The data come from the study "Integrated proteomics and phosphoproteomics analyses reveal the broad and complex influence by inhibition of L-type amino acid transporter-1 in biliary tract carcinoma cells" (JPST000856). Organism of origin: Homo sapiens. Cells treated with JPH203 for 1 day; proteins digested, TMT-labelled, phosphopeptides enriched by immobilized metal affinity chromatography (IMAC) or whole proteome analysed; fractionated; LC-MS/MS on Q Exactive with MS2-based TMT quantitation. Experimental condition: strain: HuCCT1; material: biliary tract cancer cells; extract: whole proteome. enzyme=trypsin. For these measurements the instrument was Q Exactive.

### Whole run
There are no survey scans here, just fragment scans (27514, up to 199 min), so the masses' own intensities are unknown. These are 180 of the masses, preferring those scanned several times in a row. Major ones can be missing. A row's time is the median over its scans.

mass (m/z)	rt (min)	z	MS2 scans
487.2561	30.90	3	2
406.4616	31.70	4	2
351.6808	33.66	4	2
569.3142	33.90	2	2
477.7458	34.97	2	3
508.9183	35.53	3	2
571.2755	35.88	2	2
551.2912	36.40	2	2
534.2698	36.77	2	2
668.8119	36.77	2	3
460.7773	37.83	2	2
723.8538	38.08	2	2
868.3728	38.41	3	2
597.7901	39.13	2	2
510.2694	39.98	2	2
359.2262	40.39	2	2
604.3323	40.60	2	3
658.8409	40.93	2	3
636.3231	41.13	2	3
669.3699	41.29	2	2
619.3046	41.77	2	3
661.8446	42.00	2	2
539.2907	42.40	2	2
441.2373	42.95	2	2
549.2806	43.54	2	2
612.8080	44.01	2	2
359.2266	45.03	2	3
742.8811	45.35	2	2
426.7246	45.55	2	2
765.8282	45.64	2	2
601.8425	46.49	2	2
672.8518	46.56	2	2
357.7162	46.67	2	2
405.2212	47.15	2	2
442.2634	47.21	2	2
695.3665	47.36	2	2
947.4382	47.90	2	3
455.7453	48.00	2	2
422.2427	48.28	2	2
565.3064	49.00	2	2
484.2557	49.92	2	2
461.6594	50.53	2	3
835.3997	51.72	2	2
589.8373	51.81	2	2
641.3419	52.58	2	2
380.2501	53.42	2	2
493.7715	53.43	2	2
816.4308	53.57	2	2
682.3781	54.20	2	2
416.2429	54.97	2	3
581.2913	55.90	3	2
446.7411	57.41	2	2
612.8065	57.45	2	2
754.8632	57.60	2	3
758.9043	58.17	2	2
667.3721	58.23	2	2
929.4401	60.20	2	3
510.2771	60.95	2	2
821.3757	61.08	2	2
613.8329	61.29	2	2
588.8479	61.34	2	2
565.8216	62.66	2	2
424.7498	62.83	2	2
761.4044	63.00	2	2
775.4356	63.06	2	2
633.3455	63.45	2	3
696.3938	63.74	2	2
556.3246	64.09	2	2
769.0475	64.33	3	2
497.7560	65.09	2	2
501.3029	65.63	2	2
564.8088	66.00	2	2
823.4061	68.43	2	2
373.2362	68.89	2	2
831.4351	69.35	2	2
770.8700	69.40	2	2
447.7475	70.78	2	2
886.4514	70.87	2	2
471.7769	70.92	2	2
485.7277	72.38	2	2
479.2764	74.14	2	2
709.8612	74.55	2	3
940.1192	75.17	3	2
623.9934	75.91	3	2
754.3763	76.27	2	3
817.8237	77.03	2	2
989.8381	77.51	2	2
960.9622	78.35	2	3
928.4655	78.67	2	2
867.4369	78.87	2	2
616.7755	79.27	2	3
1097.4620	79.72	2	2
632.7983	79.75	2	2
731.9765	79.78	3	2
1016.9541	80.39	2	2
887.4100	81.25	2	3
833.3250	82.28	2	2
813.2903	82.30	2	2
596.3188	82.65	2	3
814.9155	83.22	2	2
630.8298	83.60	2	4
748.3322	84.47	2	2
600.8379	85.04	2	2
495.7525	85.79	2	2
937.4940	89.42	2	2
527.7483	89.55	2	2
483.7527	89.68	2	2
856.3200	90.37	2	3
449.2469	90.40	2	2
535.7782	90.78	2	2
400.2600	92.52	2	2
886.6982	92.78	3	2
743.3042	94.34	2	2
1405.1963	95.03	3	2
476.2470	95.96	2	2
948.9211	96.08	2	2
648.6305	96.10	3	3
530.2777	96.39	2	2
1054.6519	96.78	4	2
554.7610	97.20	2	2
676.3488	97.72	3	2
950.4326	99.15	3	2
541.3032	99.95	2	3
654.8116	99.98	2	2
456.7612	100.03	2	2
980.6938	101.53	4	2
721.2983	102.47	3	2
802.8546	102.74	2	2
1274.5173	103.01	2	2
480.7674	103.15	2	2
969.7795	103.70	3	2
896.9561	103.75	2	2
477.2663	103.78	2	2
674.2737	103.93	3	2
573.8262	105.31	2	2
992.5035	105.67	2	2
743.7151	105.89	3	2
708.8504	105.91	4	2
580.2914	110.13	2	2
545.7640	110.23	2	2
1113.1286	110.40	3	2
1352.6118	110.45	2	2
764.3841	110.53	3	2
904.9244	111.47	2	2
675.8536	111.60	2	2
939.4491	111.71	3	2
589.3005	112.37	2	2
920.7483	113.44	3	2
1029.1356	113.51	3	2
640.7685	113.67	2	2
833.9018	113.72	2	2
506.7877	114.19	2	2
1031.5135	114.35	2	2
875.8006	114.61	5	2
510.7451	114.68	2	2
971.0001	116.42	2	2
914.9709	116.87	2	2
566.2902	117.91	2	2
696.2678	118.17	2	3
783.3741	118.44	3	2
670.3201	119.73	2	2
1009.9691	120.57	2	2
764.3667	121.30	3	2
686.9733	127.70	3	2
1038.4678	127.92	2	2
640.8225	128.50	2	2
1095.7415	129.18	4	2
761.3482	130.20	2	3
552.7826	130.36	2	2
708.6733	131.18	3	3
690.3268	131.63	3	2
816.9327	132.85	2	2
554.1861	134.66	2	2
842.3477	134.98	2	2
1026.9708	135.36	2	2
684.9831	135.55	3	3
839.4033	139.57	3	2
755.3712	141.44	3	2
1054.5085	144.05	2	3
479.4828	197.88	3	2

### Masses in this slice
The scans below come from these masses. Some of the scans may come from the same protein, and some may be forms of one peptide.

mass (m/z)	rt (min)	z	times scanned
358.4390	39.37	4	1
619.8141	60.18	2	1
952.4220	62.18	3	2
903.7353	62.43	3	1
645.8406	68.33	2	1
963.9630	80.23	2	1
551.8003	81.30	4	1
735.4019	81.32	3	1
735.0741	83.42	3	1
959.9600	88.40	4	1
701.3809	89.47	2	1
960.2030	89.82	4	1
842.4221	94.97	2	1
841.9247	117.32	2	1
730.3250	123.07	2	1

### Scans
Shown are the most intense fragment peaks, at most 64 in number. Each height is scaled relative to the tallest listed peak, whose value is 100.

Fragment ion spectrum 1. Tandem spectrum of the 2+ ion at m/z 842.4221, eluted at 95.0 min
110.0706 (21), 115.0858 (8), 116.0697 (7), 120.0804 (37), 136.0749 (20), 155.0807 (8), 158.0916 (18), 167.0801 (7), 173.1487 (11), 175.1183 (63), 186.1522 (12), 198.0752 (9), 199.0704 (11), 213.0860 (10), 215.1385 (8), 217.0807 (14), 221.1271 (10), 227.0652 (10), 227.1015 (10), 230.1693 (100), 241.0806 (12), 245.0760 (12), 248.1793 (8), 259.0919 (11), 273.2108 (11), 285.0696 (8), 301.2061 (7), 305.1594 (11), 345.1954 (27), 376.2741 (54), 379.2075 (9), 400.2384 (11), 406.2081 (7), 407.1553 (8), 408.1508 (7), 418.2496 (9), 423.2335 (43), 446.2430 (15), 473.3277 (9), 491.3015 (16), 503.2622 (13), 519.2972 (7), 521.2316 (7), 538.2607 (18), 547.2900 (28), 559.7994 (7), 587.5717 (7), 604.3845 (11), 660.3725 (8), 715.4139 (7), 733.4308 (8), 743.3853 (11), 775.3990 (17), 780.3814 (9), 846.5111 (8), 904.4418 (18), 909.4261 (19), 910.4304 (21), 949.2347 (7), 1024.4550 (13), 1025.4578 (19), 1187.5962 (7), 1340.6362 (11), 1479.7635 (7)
Interpreted peaks: imm. F (120.0804), y(1)-NH3 (158.0916), y(1) (175.1183), whole tag (230.1693), y(2)-NH3 (305.1594), b(1) (345.1954), y(3)-NH3 (406.2081), a(2) (418.2496), y(3) (423.2335), b(2) (446.2430), a(3) (519.2972), y(4)-NH3 (521.2316), y(4) (538.2607), b(3) (547.2900), b(4) (660.3725), b(5) (775.3990), y(6) (780.3814), b(6) (904.4418), y(7) (909.4261), y(7) isotope (910.4304), y(8) (1024.4550)
First choice: [TMT6plex]-DTTIN[Deamidated]EIEDTFR - highly likely

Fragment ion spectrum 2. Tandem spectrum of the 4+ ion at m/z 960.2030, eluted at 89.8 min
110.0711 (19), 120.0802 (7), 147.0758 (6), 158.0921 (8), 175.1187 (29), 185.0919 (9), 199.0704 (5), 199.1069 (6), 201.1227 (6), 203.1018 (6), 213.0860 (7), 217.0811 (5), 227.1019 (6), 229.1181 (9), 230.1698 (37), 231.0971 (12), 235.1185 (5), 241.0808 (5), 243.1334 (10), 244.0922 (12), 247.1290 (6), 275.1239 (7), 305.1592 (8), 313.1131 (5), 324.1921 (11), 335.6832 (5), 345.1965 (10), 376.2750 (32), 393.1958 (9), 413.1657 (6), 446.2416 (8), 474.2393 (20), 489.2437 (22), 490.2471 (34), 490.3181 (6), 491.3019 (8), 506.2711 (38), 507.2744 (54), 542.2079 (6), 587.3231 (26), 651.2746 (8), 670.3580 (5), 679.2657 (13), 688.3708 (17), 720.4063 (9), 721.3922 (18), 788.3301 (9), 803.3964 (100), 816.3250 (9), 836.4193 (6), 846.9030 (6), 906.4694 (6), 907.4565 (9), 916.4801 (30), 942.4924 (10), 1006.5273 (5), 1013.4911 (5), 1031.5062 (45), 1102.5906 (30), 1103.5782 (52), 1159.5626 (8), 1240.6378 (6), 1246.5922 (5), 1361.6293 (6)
Interpreted peaks: imm. H (110.0711), int(TD-H2O) (199.0704), int(TP) (199.1069), int(VT) (201.1227), int(TE-CO) (203.1018), int(TE-H2O) (213.0860), int(TD) (217.0811), int(PE) (227.1019), int(DL) (229.1181), whole tag (230.1698), int(TE) (231.0971), int(HP) (235.1185), int(EL) (243.1334), int(DQ) (244.0922), int(HH-CO) (247.1290), int(HH) (275.1239), b(1) (345.1965), y(1) (376.2750), int(PEGE) (413.1657), a(2) (446.2416), b(2) (474.2393), y(2) (491.3019), int(PEGEE) (542.2079), b(3) (587.3231), b(4)-H2O (670.3580), int(PEGEEH) (679.2657), b(4) (688.3708), y(4) (721.3922), b(5) (803.3964), y(5) (836.4193), y(13)++ (846.9030), y(6) (907.4565), b(6) (916.4801), y(7) (1006.5273), b(7)-H2O (1013.4911), b(7) (1031.5062), y(8) (1103.5782), b(8) (1159.5626), y(9) (1240.6378), b(9) (1246.5922)
First choice: [TMT6plex]-DELTDLDQSNVTEETPEGEEHHPVADTEN[Deamidated]K[TMT6plex] - highly likely

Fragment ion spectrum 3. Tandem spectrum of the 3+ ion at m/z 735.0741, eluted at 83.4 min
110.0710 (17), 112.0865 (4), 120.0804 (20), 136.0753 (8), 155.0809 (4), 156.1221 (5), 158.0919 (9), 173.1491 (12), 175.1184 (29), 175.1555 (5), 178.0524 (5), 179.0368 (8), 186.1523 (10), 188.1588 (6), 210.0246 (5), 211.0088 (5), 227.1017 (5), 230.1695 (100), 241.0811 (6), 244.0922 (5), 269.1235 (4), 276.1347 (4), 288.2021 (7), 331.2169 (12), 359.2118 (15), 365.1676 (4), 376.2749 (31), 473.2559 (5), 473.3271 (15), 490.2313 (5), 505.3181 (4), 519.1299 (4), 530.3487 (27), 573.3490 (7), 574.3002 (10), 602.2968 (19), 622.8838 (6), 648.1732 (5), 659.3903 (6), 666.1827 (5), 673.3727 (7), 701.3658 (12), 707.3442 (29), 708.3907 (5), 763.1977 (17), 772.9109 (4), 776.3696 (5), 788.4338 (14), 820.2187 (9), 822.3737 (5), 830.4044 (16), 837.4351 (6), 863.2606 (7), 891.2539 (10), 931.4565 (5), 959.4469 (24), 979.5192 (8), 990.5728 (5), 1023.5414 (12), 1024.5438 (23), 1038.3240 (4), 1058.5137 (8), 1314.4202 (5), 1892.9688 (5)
Interpreted peaks: whole tag (230.1695), a(1) (331.2169), b(1) (359.2118), y(1) (376.2749), b(2) (473.2559), y(2) (473.3271), y(3) (530.3487), y(6)++ (573.3490), a(3) (574.3002), b(3) (602.2968), y(7)++ (622.8838), y(4) (659.3903), a(4) (673.3727), b(4) (701.3658), b(8)++ (708.3907), b(9)++ (772.9109), y(5) (788.4338), b(5) (830.4044), b(10)++ (837.4351), a(6) (931.4565), b(6) (959.4469), b(7) (1058.5137)
First choice: [TMT6plex]-ENEVEEVK[TMT6plex]EEGPK[TMT6plex] - almost certain

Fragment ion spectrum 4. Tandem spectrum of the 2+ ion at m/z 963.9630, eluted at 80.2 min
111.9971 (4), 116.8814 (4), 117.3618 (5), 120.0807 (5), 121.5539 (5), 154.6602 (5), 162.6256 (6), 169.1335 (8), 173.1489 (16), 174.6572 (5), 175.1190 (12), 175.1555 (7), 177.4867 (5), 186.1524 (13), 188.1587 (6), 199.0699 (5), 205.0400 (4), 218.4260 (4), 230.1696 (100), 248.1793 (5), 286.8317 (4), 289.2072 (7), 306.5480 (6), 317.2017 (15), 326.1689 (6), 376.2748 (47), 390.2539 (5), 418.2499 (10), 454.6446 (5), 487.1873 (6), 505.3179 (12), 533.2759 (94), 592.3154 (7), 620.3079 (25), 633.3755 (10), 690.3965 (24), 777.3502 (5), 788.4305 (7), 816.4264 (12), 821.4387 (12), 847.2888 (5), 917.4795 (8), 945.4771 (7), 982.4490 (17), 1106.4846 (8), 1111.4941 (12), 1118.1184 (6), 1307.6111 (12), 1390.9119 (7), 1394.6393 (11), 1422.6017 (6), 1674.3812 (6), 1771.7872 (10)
Interpreted peaks: no ion series assigned
First choice: none found

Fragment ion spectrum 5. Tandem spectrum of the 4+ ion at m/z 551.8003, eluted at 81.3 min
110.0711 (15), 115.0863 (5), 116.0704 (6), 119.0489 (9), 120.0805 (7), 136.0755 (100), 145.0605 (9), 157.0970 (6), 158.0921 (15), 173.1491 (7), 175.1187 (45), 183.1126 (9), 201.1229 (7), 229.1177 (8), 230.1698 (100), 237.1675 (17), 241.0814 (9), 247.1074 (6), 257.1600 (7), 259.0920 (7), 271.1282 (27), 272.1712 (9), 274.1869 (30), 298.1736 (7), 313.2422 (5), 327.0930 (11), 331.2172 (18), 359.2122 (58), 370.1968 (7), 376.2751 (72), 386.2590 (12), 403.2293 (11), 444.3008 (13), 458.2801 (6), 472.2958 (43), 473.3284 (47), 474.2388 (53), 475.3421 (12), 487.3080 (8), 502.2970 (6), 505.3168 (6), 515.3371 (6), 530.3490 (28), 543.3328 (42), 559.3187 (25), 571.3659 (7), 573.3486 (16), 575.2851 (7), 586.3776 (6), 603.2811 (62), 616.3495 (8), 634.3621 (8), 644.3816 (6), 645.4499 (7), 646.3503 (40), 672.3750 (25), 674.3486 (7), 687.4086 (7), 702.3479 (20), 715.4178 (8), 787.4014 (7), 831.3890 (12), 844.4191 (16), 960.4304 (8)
Compared with scan 3, this peptide measures about 0.97 Da heavier. Shared peaks include scan 3's b(1), y(1), y(2), y(3) and y(6)++. Moved by the same mass: scan 3's b(2) to 474.2388, b(3) to 603.2811, b(4) to 702.3479, b(5) to 831.3890, b(6) to 960.4304.
Interpreted peaks: whole tag (230.1698), y(2)++ (237.1675), a(1) (331.2172), b(1) (359.2122), y(1) (376.2751), y(2) (473.3284), b(2) (474.2388), y(3) (530.3490), y(6)++ (573.3486), a(3) (575.2851), int(EVK[TMT6plex]) (586.3776), b(3) (603.2811), int(K[TMT6plex]EE) (616.3495), y(8)++ (687.4086), b(4) (702.3479), int(EEVK[TMT6plex]) (715.4178), b(5) (831.3890), b(6) (960.4304)
First choice: [TMT6plex]-EN[Deamidated]EVEEVK[TMT6plex]EEGPK[TMT6plex] - highly likely

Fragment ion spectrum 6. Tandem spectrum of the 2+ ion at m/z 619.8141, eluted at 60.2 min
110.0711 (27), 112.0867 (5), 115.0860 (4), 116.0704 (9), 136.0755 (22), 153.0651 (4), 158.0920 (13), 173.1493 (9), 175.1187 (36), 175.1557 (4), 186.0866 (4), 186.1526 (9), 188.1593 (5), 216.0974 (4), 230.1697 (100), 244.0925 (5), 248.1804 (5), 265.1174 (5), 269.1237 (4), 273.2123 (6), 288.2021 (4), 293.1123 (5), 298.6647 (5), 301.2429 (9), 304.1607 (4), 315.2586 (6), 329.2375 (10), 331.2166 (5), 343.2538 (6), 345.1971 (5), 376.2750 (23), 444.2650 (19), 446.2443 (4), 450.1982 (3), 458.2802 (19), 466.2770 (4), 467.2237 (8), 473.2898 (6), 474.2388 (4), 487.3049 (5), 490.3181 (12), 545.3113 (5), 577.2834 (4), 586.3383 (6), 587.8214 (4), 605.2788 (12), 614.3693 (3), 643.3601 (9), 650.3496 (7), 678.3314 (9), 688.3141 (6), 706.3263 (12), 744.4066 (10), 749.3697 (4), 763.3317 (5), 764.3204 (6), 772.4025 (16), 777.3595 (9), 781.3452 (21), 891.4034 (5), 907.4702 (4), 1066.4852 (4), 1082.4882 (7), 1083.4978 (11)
Interpreted peaks: imm. R-NH3 (112.0867), imm. Y (136.0755), y(1)-NH3 (158.0920), y(1) (175.1187), whole tag (230.1697), y(2) (304.1607), a(1) (315.2586), b(1) (343.2538), y(3)-NH3 (450.1982), b(2) (458.2802), y(3) (467.2237), b(3) (586.3383), b(4) (643.3601), a(5) (744.4066), y(6)-H2O (763.3317), y(6)-NH3 (764.3204), b(5) (772.4025), y(6) (781.3452)
First choice: [TMT6plex]-LDQGEYER - almost certain

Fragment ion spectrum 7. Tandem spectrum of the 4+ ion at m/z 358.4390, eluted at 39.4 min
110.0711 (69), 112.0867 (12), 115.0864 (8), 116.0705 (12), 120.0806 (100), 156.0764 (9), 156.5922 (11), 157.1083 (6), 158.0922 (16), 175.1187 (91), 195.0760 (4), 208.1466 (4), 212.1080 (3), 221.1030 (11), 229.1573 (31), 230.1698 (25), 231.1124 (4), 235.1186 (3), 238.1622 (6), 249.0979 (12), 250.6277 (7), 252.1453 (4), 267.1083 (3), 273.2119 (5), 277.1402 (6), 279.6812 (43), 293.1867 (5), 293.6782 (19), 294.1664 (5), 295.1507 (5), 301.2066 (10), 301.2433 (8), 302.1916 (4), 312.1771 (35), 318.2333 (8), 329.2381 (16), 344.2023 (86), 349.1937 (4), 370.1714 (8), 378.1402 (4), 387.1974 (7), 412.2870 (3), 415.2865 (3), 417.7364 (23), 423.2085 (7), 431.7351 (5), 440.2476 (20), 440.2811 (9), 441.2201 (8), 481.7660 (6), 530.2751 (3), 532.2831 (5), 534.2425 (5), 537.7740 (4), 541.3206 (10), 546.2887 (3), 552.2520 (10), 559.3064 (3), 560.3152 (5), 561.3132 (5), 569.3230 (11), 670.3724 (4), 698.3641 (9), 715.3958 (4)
Interpreted peaks: imm. H (110.0711), imm. R-NH3 (112.0867), imm. F (120.0806), y(2)++ (156.5922), y(1)-H2O (157.1083), y(1)-NH3 (158.0922), y(1) (175.1187), y(3)-H2O++ (212.1080), b(2)++ (229.1573), whole tag (230.1698), int(EH-H2O) (249.0979), int(EH) (267.1083), a(1) (273.2119), b(3)++ (293.6782), y(2)-H2O (294.1664), y(2)-NH3 (295.1507), b(1) (301.2066), y(2) (312.1771), b(4)-H2O++ (349.1937), y(3)-H2O (423.2085), b(5)++ (431.7351), b(2)-NH3 (440.2811), y(3) (441.2201), y(4)-NH3 (552.2520), b(3)-NH3 (569.3230), b(4)-NH3 (698.3641), b(4) (715.3958)
First choice: [TMT6plex]-AREEFQEHR - almost certain

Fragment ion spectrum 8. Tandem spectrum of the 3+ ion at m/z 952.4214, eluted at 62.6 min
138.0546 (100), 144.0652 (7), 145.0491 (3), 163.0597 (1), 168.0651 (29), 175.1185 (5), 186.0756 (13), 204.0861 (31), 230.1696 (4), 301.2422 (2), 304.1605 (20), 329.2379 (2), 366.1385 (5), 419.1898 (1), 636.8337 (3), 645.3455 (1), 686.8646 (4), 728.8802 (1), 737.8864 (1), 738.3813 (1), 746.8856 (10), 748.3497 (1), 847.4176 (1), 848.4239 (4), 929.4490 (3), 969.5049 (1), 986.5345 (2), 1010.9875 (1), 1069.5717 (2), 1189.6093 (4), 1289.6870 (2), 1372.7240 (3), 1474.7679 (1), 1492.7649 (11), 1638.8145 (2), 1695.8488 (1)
Interpreted peaks: oxonium HexNAc fragment (138.0546), oxonium HexNAc fragment (144.0652), oxonium HexNAc-2H2O (168.0651), y(1) (175.1185), oxonium HexNAc-H2O (186.0756), oxonium HexNAc (204.0861), whole tag (230.1696), a(1) (301.2422), y(2) (304.1605), b(1) (329.2379), oxonium HexHexNAc (366.1385), y(3) (419.1898), Y0++ (645.3455), Y1++ (746.8856), y(6) (748.3497), y(7) (847.4176), Y2++ (848.4239), Y3++ (929.4490), b(7)-NH3 (969.5049), b(7) (986.5345), Y0 (1289.6870), Y1 (1492.7649), Y1+Fuc (1638.8145), Y2 (1695.8488)
First choice: [TMT6plex]-VN[Glycan:HexNAc3Hex5Fuc1]VTVEDER - highly likely

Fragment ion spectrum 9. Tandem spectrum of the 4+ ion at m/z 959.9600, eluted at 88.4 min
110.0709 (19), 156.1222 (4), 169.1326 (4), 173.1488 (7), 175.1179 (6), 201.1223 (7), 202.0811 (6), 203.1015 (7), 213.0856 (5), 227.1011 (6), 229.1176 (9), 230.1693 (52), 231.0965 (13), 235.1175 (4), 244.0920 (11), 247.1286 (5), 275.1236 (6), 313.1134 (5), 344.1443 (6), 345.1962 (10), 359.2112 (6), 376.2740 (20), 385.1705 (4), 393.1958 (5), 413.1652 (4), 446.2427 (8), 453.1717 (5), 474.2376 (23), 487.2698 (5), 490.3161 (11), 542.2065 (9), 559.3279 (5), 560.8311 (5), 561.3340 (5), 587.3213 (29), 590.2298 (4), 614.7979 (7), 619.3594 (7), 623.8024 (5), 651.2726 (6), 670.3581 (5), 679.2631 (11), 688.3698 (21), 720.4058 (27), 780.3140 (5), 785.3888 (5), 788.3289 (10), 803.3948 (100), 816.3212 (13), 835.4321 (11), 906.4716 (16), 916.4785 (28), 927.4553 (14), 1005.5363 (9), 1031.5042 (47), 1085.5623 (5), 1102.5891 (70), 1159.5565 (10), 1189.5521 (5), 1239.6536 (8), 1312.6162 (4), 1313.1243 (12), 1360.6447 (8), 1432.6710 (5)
Relative to scan 2, this peptide measures about 0.97 Da lighter. Shared peaks include scan 2's b(2), b(3), b(4), b(5), b(6), b(7), b(8) and y(1). Shifted by that mass: that scan's y(4) to 720.4058, y(5) to 835.4321, y(6) to 906.4716, y(7) to 1005.5363, y(8) to 1102.5891.
Interpreted peaks: imm. H (110.0709), int(VT) (201.1223), int(SN) (202.0811), int(TE-CO) (203.1015), int(TE-H2O) (213.0856), int(PE) (227.1011), int(DL) (229.1176), whole tag (230.1693), int(TE) (231.0965), int(HP) (235.1175), int(DQ) (244.0920), int(HH-CO) (247.1286), int(HH) (275.1236), int(DLD) (344.1443), b(1) (345.1962), y(1) (376.2740), int(TPEG) (385.1705), int(PEGE) (413.1652), a(2) (446.2427), int(GEEH) (453.1717), b(2) (474.2376), y(2) (490.3161), int(PEGEE) (542.2065), a(3) (559.3279), b(3) (587.3213), y(3) (619.3594), b(4)-H2O (670.3581), int(PEGEEH) (679.2631), b(4) (688.3698), y(4) (720.4058), b(5)-H2O (785.3888), b(5) (803.3948), y(5) (835.4321), y(6) (906.4716), b(6) (916.4785), y(7) (1005.5363), b(7) (1031.5042), y(8)-NH3 (1085.5623), y(8) (1102.5891), b(8) (1159.5565), y(19)++ (1189.5521), y(9) (1239.6536), b(10) (1360.6447)
First choice: [TMT6plex]-DELTDLDQSNVTEETPEGEEHHPVADTENK[TMT6plex] - almost certain

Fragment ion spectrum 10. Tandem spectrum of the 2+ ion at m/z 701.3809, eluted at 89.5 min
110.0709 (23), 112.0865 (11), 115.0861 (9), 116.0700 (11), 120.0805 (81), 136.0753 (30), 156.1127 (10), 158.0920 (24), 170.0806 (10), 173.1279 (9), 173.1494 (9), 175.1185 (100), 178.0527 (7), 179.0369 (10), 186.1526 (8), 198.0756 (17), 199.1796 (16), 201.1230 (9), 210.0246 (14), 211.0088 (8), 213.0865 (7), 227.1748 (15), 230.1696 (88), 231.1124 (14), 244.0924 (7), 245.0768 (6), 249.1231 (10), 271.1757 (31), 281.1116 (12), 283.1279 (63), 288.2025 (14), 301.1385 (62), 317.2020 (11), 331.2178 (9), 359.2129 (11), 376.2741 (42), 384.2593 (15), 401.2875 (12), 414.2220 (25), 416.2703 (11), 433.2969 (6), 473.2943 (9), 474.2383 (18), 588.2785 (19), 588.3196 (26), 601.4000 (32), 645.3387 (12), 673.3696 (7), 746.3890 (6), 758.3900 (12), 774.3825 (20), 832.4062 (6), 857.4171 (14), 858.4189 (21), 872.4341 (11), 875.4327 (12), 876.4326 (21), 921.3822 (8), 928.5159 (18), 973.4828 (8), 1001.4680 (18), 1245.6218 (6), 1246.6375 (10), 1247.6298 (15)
Interpreted peaks: imm. R-NH3 (112.0865), y(1)-NH3 (158.0920), y(1) (175.1185), whole tag (230.1696), y(2)-NH3 (271.1757), y(2) (288.2025), a(1) (331.2178), b(1) (359.2129), y(3)-NH3 (384.2593), y(3) (401.2875), b(2) (474.2383), b(3) (588.2785), b(5) (758.3900), b(6) (872.4341), y(8) (928.5159), a(7) (973.4828), b(7) (1001.4680)
First choice: [TMT6plex]-EDNIGNQ[Deamidated]LLR - highly likely

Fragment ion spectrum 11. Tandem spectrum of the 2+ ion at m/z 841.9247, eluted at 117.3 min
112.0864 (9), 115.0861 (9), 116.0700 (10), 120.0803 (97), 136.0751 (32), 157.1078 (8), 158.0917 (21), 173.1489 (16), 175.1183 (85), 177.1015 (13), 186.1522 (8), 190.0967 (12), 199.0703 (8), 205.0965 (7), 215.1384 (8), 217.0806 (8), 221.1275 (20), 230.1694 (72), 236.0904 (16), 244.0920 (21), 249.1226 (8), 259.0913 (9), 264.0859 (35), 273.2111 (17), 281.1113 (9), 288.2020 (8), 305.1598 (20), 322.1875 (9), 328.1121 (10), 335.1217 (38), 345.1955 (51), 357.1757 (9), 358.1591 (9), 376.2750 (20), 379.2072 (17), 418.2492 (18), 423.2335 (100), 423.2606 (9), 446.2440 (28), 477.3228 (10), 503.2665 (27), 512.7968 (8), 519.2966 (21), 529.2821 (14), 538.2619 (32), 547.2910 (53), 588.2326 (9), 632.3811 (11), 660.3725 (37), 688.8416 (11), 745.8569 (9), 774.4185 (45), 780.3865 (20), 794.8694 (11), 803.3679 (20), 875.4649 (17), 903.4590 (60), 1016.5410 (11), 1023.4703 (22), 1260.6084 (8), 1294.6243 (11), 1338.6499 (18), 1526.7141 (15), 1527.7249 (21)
Against scan 1, this peptide measures about 0.99 Da lighter. Shared peaks include that scan's b(1), b(2), b(3), b(4), y(1), y(3), y(4) and y(6). Shifted by that mass: scan 1's b(5) to 774.4185, b(6) to 903.4590, y(8) to 1023.4703.
Interpreted peaks: imm. R-NH3 (112.0864), imm. F (120.0803), y(1)-H2O (157.1078), y(1)-NH3 (158.0917), y(1) (175.1183), int(DT-H2O) (199.0703), int(TI) (215.1384), int(DT) (217.0806), int(TF-CO) (221.1275), whole tag (230.1694), int(NE) (244.0920), int(TF) (249.1226), y(2)-NH3 (305.1598), y(2) (322.1875), b(1) (345.1955), int(INE) (357.1757), int(IED) (358.1591), a(2) (418.2492), y(3) (423.2335), b(2) (446.2440), a(3) (519.2966), b(3)-H2O (529.2821), y(4) (538.2619), b(3) (547.2910), a(4) (632.3811), b(4) (660.3725), b(5) (774.4185), y(6) (780.3865), a(6) (875.4649), b(6) (903.4590), b(7) (1016.5410), y(8) (1023.4703), b(9) (1260.6084), y(11) (1338.6499)
First choice: [TMT6plex]-DTTINEIEDTFR - almost certain

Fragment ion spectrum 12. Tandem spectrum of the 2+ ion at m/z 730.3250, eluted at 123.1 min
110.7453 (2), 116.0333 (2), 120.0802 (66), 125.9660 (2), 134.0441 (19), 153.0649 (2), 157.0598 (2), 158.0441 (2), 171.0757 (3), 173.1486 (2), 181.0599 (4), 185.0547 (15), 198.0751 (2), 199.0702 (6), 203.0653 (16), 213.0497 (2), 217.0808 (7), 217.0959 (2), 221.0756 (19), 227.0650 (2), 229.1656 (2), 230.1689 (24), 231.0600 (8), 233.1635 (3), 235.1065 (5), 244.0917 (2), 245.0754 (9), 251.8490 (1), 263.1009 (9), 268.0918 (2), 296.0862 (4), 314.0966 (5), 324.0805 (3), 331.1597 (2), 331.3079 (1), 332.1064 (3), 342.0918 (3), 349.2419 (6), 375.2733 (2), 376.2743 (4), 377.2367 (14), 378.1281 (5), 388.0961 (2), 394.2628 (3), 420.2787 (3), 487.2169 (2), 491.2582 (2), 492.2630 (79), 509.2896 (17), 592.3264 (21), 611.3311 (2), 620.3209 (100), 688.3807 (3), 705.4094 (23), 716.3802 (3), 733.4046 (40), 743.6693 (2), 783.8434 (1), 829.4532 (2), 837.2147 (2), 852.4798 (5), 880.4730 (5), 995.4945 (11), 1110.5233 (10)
Interpreted peaks: y(1)-H2O (116.0333), imm. F (120.0802), y(1) (134.0441), int(ES-H2O) (199.0702), y(2)-H2O (203.0653), int(ES) (217.0808), y(2) (221.0756), int(DE-H2O) (227.0650), whole tag (230.1689), int(DD) (231.0600), int(FD-CO) (235.1065), int(DQ) (244.0917), int(DE) (245.0754), int(FD) (263.1009), y(3)-H2O (332.1064), a(1) (349.2419), b(1) (377.2367), int(FDD) (378.1281), b(2) (492.2630), a(3) (592.3264), b(3) (620.3209), a(4) (705.4094), b(4)-NH3 (716.3802), b(4) (733.4046), a(5) (852.4798), b(5) (880.4730), b(6) (995.4945), b(7) (1110.5233)
First choice: [TMT6plex]-FDQLFDDESD - almost certain

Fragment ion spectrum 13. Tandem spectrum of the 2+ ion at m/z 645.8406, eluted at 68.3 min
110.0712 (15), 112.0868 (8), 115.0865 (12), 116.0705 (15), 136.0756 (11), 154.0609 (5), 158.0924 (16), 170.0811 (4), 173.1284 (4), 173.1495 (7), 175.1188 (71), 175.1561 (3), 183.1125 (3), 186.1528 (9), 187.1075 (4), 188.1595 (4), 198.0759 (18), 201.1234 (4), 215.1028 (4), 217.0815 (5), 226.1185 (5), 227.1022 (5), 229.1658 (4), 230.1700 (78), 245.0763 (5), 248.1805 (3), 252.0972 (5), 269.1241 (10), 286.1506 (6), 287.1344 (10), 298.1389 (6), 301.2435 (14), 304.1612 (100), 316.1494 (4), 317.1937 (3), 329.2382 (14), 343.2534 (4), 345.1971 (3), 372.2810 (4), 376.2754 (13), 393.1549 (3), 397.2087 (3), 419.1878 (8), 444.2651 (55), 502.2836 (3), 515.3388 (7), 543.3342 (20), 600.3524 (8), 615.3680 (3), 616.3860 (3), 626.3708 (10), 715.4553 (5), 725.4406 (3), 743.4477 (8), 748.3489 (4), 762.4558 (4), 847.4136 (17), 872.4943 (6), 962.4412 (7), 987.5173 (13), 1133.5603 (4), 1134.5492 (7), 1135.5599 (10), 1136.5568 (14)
Interpreted peaks: imm. R-NH3 (112.0868), y(1)-NH3 (158.0924), int(VT-CO) (173.1284), y(1) (175.1188), int(VT-H2O) (183.1125), int(N[Deamidated]V-CO) (187.1075), int(VT) (201.1234), int(N[Deamidated]V) (215.1028), int(ED-CO) (217.0815), whole tag (230.1700), int(ED) (245.0763), y(2)-H2O (286.1506), y(2)-NH3 (287.1344), int(N[Deamidated]VT-H2O) (298.1389), a(1) (301.2435), y(2) (304.1612), int(N[Deamidated]VT) (316.1494), b(1) (329.2382), y(3) (419.1878), b(2) (444.2651), a(3) (515.3388), b(3) (543.3342), b(4)-H2O (626.3708), a(5) (715.4553), b(5)-H2O (725.4406), b(5) (743.4477), y(6) (748.3489), y(7) (847.4136), b(6) (872.4943), y(8) (962.4412), b(7) (987.5173)
First choice: [TMT6plex]-VN[Deamidated]VTVEDER - almost certain

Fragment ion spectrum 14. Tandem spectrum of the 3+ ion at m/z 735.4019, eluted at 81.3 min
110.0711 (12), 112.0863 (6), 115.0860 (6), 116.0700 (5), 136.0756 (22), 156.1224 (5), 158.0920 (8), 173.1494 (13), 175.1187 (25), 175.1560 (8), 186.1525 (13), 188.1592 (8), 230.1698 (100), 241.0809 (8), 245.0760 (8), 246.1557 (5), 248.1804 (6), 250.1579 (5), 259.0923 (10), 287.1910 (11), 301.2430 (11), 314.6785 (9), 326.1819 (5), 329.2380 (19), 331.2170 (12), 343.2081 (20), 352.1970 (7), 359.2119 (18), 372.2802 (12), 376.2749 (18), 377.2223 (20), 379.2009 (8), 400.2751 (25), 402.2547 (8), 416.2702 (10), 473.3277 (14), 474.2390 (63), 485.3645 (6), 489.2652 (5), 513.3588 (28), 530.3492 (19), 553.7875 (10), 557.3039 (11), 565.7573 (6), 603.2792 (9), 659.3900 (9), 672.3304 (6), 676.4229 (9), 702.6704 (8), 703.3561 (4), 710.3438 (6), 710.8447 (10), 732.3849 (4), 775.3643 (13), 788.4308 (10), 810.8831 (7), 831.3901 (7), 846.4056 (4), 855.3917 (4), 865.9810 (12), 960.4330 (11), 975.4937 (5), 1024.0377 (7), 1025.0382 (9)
The same neutral mass as scan 5, at another charge and at about the same time. Shared peaks include that scan's b(1), b(2), b(3), b(5), b(6), y(1), y(2) and y(3).
Interpreted peaks: whole tag (230.1698), a(1) (331.2170), b(1) (359.2119), y(1) (376.2749), y(2) (473.3277), b(2) (474.2390), y(3) (530.3492), b(3) (603.2792), y(4) (659.3900), y(5) (788.4308), b(5) (831.3901), y(11)++ (865.9810), b(6) (960.4330)
First choice: [TMT6plex]-EN[Deamidated]EVEEVK[TMT6plex]EEGPK[TMT6plex] - almost certain

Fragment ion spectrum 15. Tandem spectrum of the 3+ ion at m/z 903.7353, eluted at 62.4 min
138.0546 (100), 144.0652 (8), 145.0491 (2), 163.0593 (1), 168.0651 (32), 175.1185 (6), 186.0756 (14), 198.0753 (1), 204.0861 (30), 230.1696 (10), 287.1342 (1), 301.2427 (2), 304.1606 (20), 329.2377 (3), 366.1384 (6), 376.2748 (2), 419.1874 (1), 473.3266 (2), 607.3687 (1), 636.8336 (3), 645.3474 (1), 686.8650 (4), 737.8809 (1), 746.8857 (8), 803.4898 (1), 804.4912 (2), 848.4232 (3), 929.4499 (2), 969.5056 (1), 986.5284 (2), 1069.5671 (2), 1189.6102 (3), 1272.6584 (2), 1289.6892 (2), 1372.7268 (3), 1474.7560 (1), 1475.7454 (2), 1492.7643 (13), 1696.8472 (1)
Interpreted peaks: oxonium HexNAc fragment (138.0546), oxonium HexNAc fragment (144.0652), oxonium HexNAc-2H2O (168.0651), y(1) (175.1185), oxonium HexNAc-H2O (186.0756), oxonium HexNAc (204.0861), whole tag (230.1696), y(2)-NH3 (287.1342), a(1) (301.2427), y(2) (304.1606), b(1) (329.2377), oxonium HexHexNAc (366.1384), y(3) (419.1874), Y0++ (645.3474), Y1++ (746.8857), Y2++ (848.4232), Y3++ (929.4499), b(7)-NH3 (969.5056), b(7) (986.5284), Y0 (1289.6892), Y1 (1492.7643)
First choice: [TMT6plex]-VN[Glycan:HexNAc3Hex5]VTVEDER - highly likely

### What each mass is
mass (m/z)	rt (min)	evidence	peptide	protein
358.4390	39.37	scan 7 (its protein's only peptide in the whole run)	[TMT6plex]-AREEFQEHR	TRMT61A (rests on one peptide)
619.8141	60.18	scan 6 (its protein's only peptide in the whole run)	[TMT6plex]-LDQGEYER	ANKIB1 (rests on one peptide)
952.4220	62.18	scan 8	[TMT6plex]-VN[Glycan:HexNAc3Hex5Fuc1]VTVEDER	F3
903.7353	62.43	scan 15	[TMT6plex]-VN[Glycan:HexNAc3Hex5]VTVEDER	F3
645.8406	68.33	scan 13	[TMT6plex]-VN[Deamidated]VTVEDER	F3
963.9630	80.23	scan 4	unassigned	-
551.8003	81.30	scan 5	[TMT6plex]-EN[Deamidated]EVEEVK[TMT6plex]EEGPK[TMT6plex]	SERBP1
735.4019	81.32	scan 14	[TMT6plex]-EN[Deamidated]EVEEVK[TMT6plex]EEGPK[TMT6plex]	SERBP1
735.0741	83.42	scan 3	[TMT6plex]-ENEVEEVK[TMT6plex]EEGPK[TMT6plex]	SERBP1
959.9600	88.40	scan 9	[TMT6plex]-DELTDLDQSNVTEETPEGEEHHPVADTENK[TMT6plex]	a variant or close relative of SERBP1
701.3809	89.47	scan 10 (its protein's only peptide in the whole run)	[TMT6plex]-EDNIGNQ[Deamidated]LLR	NKRF (rests on one peptide)
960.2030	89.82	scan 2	[TMT6plex]-DELTDLDQSNVTEETPEGEEHHPVADTEN[Deamidated]K[TMT6plex]	a variant or close relative of SERBP1
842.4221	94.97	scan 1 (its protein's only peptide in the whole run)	[TMT6plex]-DTTIN[Deamidated]EIEDTFR	ATP6V1F (rests on one peptide)
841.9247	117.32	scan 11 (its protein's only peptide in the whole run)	[TMT6plex]-DTTINEIEDTFR	ATP6V1F (rests on one peptide)
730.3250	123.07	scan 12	[TMT6plex]-FDQLFDDESD	SERBP1

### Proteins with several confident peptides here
- Scans 2, 3, 5, 9, 12 and 14: 3 peptides of SERPINE1 mRNA-binding protein 1 (SERBP1, Q8NC51) or of its close relatives.